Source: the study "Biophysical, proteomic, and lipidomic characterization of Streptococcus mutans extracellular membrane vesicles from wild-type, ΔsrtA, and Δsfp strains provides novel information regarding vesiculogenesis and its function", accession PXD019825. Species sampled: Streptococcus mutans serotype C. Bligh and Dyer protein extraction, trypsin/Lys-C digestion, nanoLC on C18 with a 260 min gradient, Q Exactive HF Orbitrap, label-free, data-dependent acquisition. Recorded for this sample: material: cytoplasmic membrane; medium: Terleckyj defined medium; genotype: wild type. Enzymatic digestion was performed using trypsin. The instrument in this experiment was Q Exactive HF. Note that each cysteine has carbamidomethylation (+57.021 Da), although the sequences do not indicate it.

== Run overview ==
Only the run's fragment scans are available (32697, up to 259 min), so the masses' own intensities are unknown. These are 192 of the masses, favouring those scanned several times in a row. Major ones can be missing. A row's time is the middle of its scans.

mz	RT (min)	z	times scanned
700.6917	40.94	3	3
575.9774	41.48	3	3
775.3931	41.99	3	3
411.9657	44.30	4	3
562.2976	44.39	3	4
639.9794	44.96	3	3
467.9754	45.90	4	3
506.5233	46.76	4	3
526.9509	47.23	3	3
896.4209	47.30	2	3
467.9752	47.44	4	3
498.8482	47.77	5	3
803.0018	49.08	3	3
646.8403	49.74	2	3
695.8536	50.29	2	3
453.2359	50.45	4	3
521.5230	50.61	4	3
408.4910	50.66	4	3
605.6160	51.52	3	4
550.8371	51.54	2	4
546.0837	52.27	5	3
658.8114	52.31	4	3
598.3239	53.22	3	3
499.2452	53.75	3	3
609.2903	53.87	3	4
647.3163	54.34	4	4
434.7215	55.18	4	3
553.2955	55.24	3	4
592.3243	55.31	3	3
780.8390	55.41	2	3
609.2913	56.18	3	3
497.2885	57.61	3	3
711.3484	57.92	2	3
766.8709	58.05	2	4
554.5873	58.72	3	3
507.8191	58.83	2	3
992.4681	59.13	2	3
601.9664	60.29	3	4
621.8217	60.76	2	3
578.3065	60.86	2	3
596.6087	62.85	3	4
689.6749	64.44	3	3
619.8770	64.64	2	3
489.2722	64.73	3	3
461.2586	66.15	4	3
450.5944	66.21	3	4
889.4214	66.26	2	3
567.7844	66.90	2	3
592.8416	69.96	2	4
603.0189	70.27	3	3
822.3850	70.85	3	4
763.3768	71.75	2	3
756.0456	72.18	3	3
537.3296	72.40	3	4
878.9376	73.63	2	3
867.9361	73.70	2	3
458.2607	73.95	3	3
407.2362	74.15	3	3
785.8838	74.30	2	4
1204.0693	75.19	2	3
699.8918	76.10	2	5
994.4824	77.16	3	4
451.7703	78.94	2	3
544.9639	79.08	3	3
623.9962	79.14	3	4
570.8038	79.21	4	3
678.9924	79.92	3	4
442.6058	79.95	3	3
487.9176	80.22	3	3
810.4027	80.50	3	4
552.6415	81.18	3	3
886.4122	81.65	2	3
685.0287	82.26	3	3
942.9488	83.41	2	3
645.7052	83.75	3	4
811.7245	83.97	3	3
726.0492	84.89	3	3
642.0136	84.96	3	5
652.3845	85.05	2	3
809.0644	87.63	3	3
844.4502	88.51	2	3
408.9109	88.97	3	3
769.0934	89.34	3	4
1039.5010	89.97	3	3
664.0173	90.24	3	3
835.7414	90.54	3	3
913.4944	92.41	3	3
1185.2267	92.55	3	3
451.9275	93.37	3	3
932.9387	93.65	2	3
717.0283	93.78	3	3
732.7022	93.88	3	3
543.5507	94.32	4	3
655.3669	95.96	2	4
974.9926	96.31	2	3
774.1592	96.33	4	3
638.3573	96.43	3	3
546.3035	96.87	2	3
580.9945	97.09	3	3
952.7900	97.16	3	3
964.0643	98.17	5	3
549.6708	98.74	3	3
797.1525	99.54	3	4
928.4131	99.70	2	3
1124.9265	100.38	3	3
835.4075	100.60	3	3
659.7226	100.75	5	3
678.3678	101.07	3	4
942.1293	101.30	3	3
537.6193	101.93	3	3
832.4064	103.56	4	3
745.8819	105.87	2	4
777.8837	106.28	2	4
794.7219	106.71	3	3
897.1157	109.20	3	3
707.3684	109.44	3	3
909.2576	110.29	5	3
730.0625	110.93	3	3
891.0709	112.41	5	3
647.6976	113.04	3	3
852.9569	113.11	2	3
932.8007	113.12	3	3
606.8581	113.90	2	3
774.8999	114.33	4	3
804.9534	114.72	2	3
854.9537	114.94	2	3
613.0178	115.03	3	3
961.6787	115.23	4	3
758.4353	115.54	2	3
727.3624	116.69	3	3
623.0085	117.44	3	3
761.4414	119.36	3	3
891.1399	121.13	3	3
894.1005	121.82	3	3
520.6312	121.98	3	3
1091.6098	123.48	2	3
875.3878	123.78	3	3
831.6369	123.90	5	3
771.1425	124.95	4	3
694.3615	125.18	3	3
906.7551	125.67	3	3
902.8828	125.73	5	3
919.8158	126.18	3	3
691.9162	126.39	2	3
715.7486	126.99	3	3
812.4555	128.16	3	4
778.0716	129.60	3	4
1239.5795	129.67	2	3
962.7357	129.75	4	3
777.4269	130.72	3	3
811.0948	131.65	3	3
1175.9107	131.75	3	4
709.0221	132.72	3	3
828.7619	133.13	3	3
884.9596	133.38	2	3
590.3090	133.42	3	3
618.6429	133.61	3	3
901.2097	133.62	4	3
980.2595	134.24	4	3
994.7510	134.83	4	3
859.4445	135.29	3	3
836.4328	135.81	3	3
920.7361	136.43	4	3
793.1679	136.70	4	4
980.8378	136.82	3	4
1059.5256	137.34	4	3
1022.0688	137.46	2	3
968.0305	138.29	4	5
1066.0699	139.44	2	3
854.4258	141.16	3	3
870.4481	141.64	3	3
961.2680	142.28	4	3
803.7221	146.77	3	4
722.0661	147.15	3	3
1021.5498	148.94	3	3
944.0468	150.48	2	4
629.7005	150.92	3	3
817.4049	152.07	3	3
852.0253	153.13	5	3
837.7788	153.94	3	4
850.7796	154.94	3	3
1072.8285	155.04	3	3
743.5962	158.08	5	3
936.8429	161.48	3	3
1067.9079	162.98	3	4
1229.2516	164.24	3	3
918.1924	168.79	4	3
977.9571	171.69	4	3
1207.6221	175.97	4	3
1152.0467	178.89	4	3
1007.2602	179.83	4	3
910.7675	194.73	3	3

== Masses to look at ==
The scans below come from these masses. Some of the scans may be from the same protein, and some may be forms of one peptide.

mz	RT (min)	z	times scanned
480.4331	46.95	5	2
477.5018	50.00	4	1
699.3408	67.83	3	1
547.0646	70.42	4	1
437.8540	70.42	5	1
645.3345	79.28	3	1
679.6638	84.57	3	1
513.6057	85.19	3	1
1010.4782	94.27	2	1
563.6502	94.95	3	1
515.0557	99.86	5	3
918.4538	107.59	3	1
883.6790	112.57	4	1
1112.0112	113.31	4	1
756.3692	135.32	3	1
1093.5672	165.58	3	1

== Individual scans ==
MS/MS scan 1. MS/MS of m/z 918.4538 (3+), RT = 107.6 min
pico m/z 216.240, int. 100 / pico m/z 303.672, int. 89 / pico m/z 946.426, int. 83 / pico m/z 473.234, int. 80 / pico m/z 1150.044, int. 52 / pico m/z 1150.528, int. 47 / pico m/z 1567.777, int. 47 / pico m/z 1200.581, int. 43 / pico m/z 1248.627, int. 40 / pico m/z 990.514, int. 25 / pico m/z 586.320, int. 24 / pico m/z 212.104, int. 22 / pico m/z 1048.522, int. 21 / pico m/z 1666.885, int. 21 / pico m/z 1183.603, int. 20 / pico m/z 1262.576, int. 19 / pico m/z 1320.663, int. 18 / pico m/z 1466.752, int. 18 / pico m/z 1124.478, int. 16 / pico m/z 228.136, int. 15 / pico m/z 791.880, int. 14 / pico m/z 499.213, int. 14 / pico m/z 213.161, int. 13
What it could be:
  ATTDPNTGEVTVTFTDIFEKLPNDK (90%)
Source protein: Wall-associated protein (wapA, P11000)
Fragment annotation: 473.234 is y4; 499.213 is int(PNTGE); 586.320 is y5; 990.514 is y8; 1466.752 is y12; 1567.777 is y13; 1666.885 is y14

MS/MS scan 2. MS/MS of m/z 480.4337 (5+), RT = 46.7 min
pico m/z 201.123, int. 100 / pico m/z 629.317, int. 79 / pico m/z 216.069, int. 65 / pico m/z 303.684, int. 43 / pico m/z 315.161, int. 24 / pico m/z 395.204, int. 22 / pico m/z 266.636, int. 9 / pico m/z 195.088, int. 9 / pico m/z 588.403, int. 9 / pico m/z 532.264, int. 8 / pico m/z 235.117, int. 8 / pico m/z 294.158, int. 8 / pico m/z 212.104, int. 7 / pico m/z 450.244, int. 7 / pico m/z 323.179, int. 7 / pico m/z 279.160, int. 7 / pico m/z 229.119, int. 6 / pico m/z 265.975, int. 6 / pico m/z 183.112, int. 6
What it could be:
  DLVGHGVGPTMHEEPNVPHYGR (60%)
Source protein: Methionine aminopeptidase (map, A0AAX1K346), if the peptide is right
Fragment annotation: 195.088 is int(GH); 201.123 is a2; 212.104 is int(PN); 229.119 is b2; 266.636 is y4++; 294.158 is int(VGH); 315.161 is y5++; 395.204 is y3; 532.264 is y4; 629.317 is y5

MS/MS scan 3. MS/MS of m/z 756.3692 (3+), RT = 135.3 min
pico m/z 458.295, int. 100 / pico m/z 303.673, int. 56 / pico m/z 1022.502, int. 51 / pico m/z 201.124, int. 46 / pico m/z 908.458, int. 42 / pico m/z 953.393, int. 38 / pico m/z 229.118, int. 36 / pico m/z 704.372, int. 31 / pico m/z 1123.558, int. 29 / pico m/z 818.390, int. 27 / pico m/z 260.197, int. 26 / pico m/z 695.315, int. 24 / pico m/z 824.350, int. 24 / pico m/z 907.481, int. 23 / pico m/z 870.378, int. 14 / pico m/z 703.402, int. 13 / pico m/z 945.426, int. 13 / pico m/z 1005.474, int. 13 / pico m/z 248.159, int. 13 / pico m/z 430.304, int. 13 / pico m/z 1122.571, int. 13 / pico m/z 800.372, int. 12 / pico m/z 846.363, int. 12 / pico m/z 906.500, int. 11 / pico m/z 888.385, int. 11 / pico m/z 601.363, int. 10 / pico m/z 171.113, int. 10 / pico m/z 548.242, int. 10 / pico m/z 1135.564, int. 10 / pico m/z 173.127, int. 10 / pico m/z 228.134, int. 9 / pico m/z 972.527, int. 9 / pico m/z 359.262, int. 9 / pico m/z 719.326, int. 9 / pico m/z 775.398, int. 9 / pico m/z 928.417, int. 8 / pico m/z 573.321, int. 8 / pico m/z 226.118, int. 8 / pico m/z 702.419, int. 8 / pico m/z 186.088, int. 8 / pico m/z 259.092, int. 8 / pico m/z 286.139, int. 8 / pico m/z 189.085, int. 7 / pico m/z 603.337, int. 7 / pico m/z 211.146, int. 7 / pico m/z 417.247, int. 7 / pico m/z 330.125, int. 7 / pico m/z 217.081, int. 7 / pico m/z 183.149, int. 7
What it could be:
  GISEEEATAMIINGFMDPITK (99%)
Source protein: FeS assembly protein SufB (SMU_1293c, Q8DTP0)
Fragment annotation: 171.113 is b2; 248.159 is y2; 330.125 is int(EEA); 458.295 is y4; 573.321 is y5; 704.372 is y6; 870.378 is b9-H2O; 888.385 is b9; 908.458 is y8; 1005.474 is y18++; 1022.502 is y9; 1135.564 is y10

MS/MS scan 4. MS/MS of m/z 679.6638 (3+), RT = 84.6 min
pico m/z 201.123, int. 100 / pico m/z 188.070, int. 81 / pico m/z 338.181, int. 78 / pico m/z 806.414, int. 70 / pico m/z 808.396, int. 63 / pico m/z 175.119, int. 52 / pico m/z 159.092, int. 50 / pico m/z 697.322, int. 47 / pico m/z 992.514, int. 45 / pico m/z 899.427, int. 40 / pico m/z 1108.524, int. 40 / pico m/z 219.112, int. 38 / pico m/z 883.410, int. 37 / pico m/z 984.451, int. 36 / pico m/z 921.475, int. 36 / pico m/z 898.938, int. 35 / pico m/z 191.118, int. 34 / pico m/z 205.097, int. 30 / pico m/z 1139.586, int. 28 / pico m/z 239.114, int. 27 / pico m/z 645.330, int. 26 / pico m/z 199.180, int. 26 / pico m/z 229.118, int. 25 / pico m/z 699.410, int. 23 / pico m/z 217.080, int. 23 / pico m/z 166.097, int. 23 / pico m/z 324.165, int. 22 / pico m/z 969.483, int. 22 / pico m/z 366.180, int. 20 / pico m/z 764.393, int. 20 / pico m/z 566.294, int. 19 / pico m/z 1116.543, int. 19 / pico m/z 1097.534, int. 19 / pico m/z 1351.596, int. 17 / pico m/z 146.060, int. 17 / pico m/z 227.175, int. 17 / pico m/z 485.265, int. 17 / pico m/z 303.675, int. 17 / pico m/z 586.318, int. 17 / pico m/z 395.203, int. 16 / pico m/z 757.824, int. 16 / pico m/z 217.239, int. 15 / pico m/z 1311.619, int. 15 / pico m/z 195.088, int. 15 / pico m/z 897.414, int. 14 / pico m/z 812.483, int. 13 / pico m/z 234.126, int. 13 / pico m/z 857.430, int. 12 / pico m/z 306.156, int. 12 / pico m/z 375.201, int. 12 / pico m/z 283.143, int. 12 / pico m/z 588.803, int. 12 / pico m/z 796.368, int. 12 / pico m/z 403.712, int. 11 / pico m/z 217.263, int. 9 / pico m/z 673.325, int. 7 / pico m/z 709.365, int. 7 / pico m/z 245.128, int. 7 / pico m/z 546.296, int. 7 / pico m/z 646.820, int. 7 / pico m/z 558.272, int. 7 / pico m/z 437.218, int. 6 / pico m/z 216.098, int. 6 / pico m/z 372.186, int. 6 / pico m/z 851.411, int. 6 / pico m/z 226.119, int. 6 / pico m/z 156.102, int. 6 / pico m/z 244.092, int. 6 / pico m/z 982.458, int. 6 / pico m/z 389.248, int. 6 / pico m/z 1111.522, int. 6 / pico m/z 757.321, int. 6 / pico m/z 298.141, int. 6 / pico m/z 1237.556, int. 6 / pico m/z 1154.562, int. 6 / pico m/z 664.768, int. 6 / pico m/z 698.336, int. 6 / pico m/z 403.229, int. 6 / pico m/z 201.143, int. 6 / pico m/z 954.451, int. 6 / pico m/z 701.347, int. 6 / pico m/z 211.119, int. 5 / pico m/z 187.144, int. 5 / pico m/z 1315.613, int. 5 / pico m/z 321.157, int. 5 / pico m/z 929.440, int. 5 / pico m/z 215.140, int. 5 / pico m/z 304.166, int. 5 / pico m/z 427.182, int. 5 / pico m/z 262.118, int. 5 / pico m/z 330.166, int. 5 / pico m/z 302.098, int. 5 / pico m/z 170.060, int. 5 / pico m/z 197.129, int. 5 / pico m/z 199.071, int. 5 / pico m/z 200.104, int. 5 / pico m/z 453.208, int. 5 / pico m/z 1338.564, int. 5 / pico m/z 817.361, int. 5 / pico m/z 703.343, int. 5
What it could be:
  DISEIKNEPQWMLDYR (99%)
Source protein: FeS assembly protein SufB (SMU_1293c, Q8DTP0)
Fragment annotation: 159.092 is immonium W; 175.119 is y1; 201.123 is a2; 229.118 is b2; 298.141 is b3-H2O; 321.157 is y2-NH3; 330.166 is int(ISE); 338.181 is y2; 372.186 is int(KNE); 427.182 is b4-H2O; 453.208 is y3; 558.272 is b5; 566.294 is y4; 697.322 is y5; 883.410 is y6; 929.440 is b8; 1108.524 is y8; 1154.562 is b10; 1237.556 is y9; 1351.596 is y10

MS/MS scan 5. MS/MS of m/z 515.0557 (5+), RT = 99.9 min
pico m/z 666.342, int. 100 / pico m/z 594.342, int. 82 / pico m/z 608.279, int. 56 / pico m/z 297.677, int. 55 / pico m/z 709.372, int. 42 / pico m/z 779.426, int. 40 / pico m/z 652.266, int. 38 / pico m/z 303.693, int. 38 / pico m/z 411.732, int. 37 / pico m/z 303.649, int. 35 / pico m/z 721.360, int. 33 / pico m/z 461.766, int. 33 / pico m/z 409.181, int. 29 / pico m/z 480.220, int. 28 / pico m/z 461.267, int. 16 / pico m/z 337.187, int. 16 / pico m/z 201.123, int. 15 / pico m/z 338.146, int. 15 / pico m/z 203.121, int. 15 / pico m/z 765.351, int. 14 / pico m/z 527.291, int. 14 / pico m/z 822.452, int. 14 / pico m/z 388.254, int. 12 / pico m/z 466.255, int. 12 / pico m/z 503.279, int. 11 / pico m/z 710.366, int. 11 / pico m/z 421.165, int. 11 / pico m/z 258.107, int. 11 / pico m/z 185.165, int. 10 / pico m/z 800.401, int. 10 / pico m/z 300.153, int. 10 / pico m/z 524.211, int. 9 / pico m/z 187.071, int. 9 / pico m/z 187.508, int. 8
What it could be: no peptide assigned

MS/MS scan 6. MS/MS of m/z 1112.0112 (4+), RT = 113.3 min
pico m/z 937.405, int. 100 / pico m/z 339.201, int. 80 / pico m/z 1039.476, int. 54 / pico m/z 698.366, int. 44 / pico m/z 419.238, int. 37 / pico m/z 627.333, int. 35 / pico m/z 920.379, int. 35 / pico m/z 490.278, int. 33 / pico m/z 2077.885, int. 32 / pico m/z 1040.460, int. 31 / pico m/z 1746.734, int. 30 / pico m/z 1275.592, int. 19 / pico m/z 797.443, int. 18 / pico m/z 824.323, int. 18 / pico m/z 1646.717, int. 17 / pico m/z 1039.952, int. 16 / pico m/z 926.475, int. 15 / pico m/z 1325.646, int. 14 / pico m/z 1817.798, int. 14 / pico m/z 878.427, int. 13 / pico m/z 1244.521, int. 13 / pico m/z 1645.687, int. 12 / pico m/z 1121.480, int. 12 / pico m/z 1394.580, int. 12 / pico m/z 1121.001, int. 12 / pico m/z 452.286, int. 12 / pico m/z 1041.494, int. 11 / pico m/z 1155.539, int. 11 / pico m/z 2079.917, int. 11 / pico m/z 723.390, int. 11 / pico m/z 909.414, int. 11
What it could be:
  CKEENYLPLQIGVDGQLMDYPYATCCGLNDEVAHAFPR via the M+1 peak (85%)
Source protein: Methionine aminopeptidase (map, A0AAX1K346)
Fragment annotation: 339.201 is int(PLQ); 419.238 is y3; 452.286 is int(LPLQ); 490.278 is y4; 627.333 is y5; 698.366 is y6; 797.443 is y7; 824.323 is b6; 909.414 is y16++; 920.379 is b7-NH3; 926.475 is y8; 937.405 is b7; 1039.476 is y18++; 1041.494 is y9; 1121.001 is y19++; 1155.539 is y10; 1275.592 is b10; 1325.646 is y12; 1746.734 is y15; 1817.798 is y16; 2077.885 is y18

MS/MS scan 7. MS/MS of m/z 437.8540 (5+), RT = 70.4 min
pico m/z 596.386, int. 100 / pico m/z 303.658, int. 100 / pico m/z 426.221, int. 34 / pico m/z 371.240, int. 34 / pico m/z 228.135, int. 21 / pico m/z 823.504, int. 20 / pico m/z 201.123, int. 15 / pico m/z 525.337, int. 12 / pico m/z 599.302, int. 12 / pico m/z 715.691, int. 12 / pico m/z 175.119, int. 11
What it could be:
  KTHGAIENIGDLLNIPKPVR (90%)
Source protein: UvrABC system protein C (uvrC, Q8CWX4)
Fragment annotation: 175.119 is y1; 228.135 is int(NI); 371.240 is y3; 426.221 is b8++; 525.337 is y9++; 596.386 is y5; 823.504 is y7

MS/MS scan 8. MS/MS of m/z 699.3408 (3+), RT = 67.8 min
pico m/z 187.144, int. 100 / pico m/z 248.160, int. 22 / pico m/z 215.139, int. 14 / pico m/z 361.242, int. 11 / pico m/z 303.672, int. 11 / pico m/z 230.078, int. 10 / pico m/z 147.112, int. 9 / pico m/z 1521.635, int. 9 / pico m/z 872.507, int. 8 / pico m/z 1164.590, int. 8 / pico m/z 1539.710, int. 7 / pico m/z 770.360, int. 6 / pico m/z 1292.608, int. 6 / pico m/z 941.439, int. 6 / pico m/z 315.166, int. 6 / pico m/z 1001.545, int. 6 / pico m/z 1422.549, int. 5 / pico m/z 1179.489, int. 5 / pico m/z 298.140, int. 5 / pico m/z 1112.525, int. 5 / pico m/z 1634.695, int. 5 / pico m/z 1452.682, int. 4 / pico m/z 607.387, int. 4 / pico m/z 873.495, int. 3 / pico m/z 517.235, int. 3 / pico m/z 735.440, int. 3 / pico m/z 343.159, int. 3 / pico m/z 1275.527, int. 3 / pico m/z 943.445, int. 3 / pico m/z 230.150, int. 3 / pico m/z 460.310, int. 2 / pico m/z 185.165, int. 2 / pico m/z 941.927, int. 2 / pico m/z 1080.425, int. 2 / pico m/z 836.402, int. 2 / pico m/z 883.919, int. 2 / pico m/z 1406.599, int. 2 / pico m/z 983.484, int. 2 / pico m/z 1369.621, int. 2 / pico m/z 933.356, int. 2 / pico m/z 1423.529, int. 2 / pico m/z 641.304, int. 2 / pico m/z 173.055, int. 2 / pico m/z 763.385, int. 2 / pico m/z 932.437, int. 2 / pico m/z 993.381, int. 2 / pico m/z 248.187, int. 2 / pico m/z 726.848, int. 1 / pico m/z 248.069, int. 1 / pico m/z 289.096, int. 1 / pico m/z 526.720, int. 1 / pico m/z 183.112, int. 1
What it could be:
  TLDGGLSCQYEHQFVITK (99%)
Source protein: Methionine aminopeptidase (map, A0AAX1K346)
Fragment annotation: 147.112 is y1; 173.055 is int(DG); 187.144 is a2; 215.139 is b2; 230.078 is int(DGG); 230.150 is y2-H2O; 248.069 is int(SC); 248.160 is y2; 289.096 is int(CQ); 315.166 is int(GGLS); 343.159 is int(LDGG); 361.242 is y3; 460.310 is y4; 607.387 is y5; 726.848 is y11++; 735.440 is y6; 770.360 is y12++; 872.507 is y7; 883.919 is y15++; 932.437 is y16-H2O++; 941.439 is y16++; 1001.545 is y8; 1164.590 is y9; 1452.682 is y11; 1539.710 is y12

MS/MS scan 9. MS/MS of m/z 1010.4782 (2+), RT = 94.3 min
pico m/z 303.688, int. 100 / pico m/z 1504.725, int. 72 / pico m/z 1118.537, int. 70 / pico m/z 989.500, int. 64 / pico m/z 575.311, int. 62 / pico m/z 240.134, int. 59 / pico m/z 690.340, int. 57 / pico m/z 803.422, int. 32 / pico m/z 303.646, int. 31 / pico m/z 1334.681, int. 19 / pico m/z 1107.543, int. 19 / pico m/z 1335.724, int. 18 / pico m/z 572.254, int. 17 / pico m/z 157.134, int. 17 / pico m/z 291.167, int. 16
What it could be:
  GTVEEN[Deamidated]GTLEWIDGNLGSK (90%)
Source protein: FeS assembly protein SufB (SMU_1293c, Q8DTP0)
Fragment annotation: 240.134 is b3-H2O; 291.167 is y3; 575.311 is y6; 690.340 is y7; 803.422 is y8; 989.500 is y9; 1118.537 is y10; 1504.725 is y14

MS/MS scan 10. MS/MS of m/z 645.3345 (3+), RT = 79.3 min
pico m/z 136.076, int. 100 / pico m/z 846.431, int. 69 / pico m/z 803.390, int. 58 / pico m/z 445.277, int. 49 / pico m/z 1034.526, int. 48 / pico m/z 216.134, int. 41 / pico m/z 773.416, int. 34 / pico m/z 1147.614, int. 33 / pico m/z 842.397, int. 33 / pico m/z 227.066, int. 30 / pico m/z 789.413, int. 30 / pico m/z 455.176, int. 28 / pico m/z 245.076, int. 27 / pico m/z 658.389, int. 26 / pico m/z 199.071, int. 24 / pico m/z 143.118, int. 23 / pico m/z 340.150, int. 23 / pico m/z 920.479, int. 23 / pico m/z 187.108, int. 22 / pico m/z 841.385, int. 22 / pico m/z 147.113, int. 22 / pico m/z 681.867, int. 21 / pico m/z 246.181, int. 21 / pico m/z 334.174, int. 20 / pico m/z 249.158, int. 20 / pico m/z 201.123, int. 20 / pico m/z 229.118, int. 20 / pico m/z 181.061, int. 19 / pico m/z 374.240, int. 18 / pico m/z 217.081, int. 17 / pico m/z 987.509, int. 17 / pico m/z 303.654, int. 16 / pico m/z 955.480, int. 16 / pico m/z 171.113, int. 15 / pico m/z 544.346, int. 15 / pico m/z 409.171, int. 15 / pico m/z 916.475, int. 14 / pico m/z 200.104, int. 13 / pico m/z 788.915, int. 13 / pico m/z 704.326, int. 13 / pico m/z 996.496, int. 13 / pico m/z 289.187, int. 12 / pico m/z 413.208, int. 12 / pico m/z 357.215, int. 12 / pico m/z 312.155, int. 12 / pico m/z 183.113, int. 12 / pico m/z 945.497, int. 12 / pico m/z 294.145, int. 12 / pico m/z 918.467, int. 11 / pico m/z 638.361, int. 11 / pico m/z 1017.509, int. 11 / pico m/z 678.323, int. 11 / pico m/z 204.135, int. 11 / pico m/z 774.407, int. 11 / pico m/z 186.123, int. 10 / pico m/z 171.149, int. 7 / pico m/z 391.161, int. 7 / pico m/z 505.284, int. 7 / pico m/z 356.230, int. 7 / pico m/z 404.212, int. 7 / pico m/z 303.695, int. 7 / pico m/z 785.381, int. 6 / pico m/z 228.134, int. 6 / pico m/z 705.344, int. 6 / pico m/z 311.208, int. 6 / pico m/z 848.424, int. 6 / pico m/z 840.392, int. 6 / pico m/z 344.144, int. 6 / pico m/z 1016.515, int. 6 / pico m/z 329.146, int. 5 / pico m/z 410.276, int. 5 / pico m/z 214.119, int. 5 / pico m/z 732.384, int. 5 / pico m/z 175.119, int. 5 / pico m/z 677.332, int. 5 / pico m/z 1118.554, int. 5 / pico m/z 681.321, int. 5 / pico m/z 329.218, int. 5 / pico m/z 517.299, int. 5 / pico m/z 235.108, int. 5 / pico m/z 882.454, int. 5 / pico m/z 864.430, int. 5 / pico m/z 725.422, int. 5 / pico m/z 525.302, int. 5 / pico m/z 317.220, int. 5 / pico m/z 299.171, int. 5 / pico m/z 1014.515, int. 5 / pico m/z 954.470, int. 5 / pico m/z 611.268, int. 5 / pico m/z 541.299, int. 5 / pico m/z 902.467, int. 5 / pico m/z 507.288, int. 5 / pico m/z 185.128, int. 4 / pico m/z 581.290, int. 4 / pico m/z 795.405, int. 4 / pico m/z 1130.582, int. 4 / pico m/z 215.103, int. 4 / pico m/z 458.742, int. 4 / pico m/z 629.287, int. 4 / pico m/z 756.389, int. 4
What it could be:
  EDLDVSKLNFDNVAQVK (99%)
Source protein: Methionine aminopeptidase (map, A0AAX1K346)
Fragment annotation: 147.113 is y1; 217.081 is a2; 227.066 is b2-H2O; 245.076 is b2; 246.181 is y2; 299.171 is int(VAQ); 311.208 is int(SKL-H2O); 329.146 is int(DNV); 329.218 is int(SKL); 340.150 is b3-H2O; 344.144 is int(DLD); 356.230 is y3-H2O; 357.215 is y3-NH3; 374.240 is y3; 445.277 is y4; 455.176 is b4-H2O; 544.346 is y5; 581.290 is b10++; 638.361 is y11++; 658.389 is y6; 681.867 is y12++; 756.389 is y7-NH3; 773.416 is y7; 788.915 is y14++; 882.454 is b8-H2O; 902.467 is y8-H2O; 920.479 is y8; 996.496 is b9-H2O; 1014.515 is b9; 1016.515 is y9-H2O; 1017.509 is y9-NH3; 1034.526 is y9; 1130.582 is y10-NH3; 1147.614 is y10
Likely interfering peptide: DFKPDTVIAVGGGSALDAAK, charge 3, m/z 644.67; its peaks: 289.187 is y3; 404.212 is y4; 517.299 is y5; 704.326 is b6; 732.384 is y8; 789.413 is y9; 803.390 is b7; 846.431 is y10; 916.475 is b8; 945.497 is y11; 987.509 is b9

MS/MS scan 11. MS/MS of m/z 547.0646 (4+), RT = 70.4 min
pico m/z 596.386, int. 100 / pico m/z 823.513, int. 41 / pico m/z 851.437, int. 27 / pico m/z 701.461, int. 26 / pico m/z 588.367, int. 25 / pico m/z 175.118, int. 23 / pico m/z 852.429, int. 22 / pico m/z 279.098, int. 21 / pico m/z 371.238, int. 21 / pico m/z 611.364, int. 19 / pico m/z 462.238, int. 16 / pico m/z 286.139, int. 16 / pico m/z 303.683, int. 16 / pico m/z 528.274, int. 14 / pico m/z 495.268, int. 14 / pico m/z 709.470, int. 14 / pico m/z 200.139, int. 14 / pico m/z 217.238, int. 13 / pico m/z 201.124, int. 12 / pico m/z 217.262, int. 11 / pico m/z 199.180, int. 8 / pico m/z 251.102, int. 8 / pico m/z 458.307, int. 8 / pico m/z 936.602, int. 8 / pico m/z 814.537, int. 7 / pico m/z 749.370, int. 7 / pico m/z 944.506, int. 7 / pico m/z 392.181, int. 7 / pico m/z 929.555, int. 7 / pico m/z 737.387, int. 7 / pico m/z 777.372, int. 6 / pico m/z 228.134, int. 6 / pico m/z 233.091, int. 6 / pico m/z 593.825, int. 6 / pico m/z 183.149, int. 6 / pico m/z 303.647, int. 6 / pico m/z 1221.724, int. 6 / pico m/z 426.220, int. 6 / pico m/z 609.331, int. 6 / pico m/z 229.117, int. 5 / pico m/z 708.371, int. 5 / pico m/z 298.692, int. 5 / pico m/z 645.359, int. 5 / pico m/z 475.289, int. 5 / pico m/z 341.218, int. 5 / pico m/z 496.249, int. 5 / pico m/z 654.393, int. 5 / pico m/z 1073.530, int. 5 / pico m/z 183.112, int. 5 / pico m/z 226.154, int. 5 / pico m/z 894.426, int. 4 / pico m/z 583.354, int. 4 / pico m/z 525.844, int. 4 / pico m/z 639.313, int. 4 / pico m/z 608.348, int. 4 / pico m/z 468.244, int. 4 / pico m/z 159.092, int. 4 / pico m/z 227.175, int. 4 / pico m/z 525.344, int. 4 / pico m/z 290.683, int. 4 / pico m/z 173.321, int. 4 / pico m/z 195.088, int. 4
Same neutral mass as scan 7, in a different charge state and at about the same time. Recurring here: that scan's b8++, y1, y3, y5, y7 and y9++.
What it could be:
  KTHGAIENIGDLLNIPKPVR (99%)
Source protein: UvrABC system protein C (uvrC, Q8CWX4)
Fragment annotation: 175.118 is y1; 195.088 is int(HG); 199.180 is int(LL-CO); 200.139 is int(NI-CO); 201.124 is int(DL-CO); 226.154 is int(PK); 227.175 is int(LL); 228.134 is int(NI); 229.117 is int(DL); 286.139 is int(IGD); 298.692 is y5++; 341.218 is int(LLN); 371.238 is y3; 426.220 is b8++; 495.268 is b5; 525.344 is y9++; 525.844 is y9++ isotope; 596.386 is y5; 608.348 is b6; 611.364 is y11++; 709.470 is y6; 737.387 is b7; 823.513 is y7; 851.437 is b8; 936.602 is y8; 1221.724 is y11

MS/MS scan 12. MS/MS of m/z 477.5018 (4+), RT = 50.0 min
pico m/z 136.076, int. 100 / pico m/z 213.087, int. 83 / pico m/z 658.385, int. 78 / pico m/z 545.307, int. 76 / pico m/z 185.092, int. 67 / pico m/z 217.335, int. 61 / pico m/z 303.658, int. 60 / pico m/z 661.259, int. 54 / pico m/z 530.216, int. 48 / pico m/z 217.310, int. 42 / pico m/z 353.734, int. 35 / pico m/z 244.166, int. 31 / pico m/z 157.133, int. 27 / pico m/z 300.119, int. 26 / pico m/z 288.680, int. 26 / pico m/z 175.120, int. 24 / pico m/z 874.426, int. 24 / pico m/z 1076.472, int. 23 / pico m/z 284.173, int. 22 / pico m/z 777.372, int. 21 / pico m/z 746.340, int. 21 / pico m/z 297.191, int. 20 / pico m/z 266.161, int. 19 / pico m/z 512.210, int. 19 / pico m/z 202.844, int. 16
What it could be:
  HKLELLPDSPGCYIHK (90%)
Source protein: UvrABC system protein C (uvrC, Q8CWX4)
Fragment annotation: 136.076 is immonium Y; 266.161 is b2; 284.173 is y2; 300.119 is int(PDS); 777.372 is y6; 874.426 is y7; 1076.472 is y9

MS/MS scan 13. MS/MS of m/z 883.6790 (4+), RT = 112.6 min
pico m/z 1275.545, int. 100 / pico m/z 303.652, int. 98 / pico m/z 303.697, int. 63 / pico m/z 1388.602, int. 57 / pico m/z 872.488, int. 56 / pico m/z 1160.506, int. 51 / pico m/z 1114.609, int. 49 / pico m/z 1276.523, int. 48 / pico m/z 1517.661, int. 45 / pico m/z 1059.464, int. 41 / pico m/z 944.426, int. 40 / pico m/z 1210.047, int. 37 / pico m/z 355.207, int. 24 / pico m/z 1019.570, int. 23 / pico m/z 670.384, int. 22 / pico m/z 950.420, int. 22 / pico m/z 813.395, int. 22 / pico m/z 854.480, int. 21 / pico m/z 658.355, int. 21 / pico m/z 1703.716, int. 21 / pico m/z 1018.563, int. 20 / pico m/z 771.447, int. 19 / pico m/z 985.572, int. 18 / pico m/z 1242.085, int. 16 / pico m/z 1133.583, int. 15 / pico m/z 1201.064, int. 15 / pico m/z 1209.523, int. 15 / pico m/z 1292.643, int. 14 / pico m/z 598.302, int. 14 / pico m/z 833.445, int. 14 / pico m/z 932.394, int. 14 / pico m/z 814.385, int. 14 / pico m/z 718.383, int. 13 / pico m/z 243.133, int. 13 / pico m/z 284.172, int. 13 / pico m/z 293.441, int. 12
What it could be:
  LKEGMVLTIEPMINTGTWEIDTDMNTGWAHK (99%)
Source protein: Methionine aminopeptidase (map, A0AAX1K346)
Fragment annotation: 243.133 is int(IE); 284.172 is y2; 355.207 is y3; 598.302 is y5; 658.355 is b6; 771.447 is b7; 813.395 is y7; 854.480 is b8-H2O; 872.488 is b8; 944.426 is y8; 985.572 is b9; 1059.464 is y9; 1114.609 is b10; 1160.506 is y10; 1209.523 is y21++; 1275.545 is y11; 1388.602 is y12; 1517.661 is y13; 1703.716 is y14

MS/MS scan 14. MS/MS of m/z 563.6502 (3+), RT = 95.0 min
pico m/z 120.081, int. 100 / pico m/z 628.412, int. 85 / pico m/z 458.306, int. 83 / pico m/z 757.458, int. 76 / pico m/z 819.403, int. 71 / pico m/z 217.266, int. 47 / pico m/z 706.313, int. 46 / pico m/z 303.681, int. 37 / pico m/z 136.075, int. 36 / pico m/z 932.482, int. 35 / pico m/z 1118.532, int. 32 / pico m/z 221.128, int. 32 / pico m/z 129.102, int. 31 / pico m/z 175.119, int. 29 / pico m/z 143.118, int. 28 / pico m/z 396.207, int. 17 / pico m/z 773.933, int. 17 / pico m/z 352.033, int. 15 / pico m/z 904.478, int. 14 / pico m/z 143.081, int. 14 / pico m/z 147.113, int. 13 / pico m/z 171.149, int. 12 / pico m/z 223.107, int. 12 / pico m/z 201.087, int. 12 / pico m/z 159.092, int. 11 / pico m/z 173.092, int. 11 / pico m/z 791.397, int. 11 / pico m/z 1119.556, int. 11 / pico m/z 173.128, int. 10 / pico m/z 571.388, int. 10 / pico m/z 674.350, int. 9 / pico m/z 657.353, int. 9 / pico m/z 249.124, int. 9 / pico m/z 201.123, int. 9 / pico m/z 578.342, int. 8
What it could be:
  AAEYRDLIEGIGLLR (99%)
Source protein: UvrABC system protein C (uvrC, Q8CWX4)
Fragment annotation: 136.075 is immonium Y; 143.081 is b2; 173.092 is int(AE-CO); 175.119 is y1; 201.087 is int(AE); 458.306 is y4; 571.388 is y5; 628.412 is y6; 706.313 is b6; 757.458 is y7; 773.933 is y13++; 819.403 is b7; 932.482 is b8; 1118.532 is b10

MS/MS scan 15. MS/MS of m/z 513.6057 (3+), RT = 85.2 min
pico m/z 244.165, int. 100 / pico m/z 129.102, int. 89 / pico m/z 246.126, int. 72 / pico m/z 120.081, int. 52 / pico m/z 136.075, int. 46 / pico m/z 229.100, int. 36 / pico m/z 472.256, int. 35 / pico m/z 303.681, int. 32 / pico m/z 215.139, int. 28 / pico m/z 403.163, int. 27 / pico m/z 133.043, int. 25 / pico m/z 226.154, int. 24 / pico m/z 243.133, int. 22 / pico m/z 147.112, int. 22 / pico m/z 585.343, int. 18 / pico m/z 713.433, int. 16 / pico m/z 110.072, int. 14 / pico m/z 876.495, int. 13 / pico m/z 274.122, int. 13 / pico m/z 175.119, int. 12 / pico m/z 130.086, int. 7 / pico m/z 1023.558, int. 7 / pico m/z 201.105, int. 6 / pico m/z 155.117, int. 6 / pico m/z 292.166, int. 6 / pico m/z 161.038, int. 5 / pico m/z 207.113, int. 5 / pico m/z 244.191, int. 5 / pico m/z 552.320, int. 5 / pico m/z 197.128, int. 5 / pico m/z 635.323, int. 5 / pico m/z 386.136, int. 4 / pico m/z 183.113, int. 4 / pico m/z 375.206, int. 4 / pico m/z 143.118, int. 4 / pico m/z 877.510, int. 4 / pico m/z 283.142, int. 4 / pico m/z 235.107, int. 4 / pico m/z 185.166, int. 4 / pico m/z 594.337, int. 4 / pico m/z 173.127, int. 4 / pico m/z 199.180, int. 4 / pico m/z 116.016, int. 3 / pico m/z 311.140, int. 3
What it could be:
  CLELFYKLPMPK (90%)
Source protein: FeS assembly protein SufB (SMU_1293c, Q8DTP0)
Fragment annotation: 120.081 is immonium F; 129.102 is y1-H2O; 130.086 is y1-NH3; 133.043 is a1; 136.075 is immonium Y; 147.112 is y1; 201.105 is int(PM-CO); 215.139 is int(LE-CO); 226.154 is y2-H2O; 229.100 is int(PM); 243.133 is int(LE); 244.165 is y2; 246.126 is a2; 274.122 is b2; 283.142 is int(FY-CO); 292.166 is int(YK); 311.140 is int(FY); 375.206 is y3; 403.163 is b3; 472.256 is y4; 552.320 is int(LFYK); 585.343 is y5; 713.433 is y6; 876.495 is y7; 1023.558 is y8

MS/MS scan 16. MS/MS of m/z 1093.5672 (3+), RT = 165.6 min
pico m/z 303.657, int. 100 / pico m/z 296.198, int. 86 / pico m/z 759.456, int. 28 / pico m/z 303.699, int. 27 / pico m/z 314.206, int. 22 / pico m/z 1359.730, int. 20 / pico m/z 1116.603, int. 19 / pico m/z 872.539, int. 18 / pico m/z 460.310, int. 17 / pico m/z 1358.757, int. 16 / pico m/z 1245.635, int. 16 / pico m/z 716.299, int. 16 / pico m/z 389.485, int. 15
What it could be:
  VTLLQNTDEDIHEVAEILEDEIGLETVLK (90%)
Source protein: CRM domain-containing protein (SMU_1800c, Q8DSI5)
Fragment annotation: 296.198 is b3-H2O; 314.206 is b3; 460.310 is y4; 759.456 is y7; 872.539 is y8; 1116.603 is y10; 1245.635 is y11

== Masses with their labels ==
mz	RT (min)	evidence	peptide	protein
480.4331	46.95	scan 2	DLVGHGVGPTMHEEPNVPHYGR (uncertain)	map, if the peptide is right
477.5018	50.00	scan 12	HKLELLPDSPGCYIHK	uvrC
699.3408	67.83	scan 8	TLDGGLSCQYEHQFVITK	map
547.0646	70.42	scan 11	KTHGAIENIGDLLNIPKPVR	uvrC
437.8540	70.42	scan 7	KTHGAIENIGDLLNIPKPVR	uvrC
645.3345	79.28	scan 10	EDLDVSKLNFDNVAQVK	map
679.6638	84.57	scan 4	DISEIKNEPQWMLDYR	FeS assembly protein SufB (Q8DTP0)
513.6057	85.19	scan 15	CLELFYKLPMPK	FeS assembly protein SufB (Q8DTP0)
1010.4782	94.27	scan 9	GTVEEN[Deamidated]GTLEWIDGNLGSK	FeS assembly protein SufB (Q8DTP0)
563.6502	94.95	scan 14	AAEYRDLIEGIGLLR	uvrC
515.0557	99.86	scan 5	no label	-
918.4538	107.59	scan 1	ATTDPNTGEVTVTFTDIFEKLPNDK	wapA
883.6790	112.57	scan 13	LKEGMVLTIEPMINTGTWEIDTDMNTGWAHK	map
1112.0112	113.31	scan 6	CKEENYLPLQIGVDGQLMDYPYATCCGLNDEVAHAFPR via the M+1 peak	map
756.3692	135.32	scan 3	GISEEEATAMIINGFMDPITK	FeS assembly protein SufB (Q8DTP0)
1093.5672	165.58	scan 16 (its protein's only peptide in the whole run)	VTLLQNTDEDIHEVAEILEDEIGLETVLK	CRM domain-containing protein (Q8DSI5) (rests on one peptide)

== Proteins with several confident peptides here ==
- Scans 3, 4, 9 and 15: 4 peptides of FeS assembly protein SufB (SMU_1293c, Q8DTP0). These scans cover residues 31-46, 49-60, 271-289 and 417-437 of its 460 residues.
- Scans 6, 8, 10 and 13: 4 peptides of Methionine aminopeptidase (map, A0AAX1K346). These scans cover residues 48-85, 108-124 and 223-271 of its 286 residues. Scan 2 may belong here too.
- Scans 7, 11, 12 and 14: 3 peptides of UvrABC system protein C (uvrC, Q8CWX4). These scans cover residues 7-22, 218-232 and 361-380 of its 595 residues.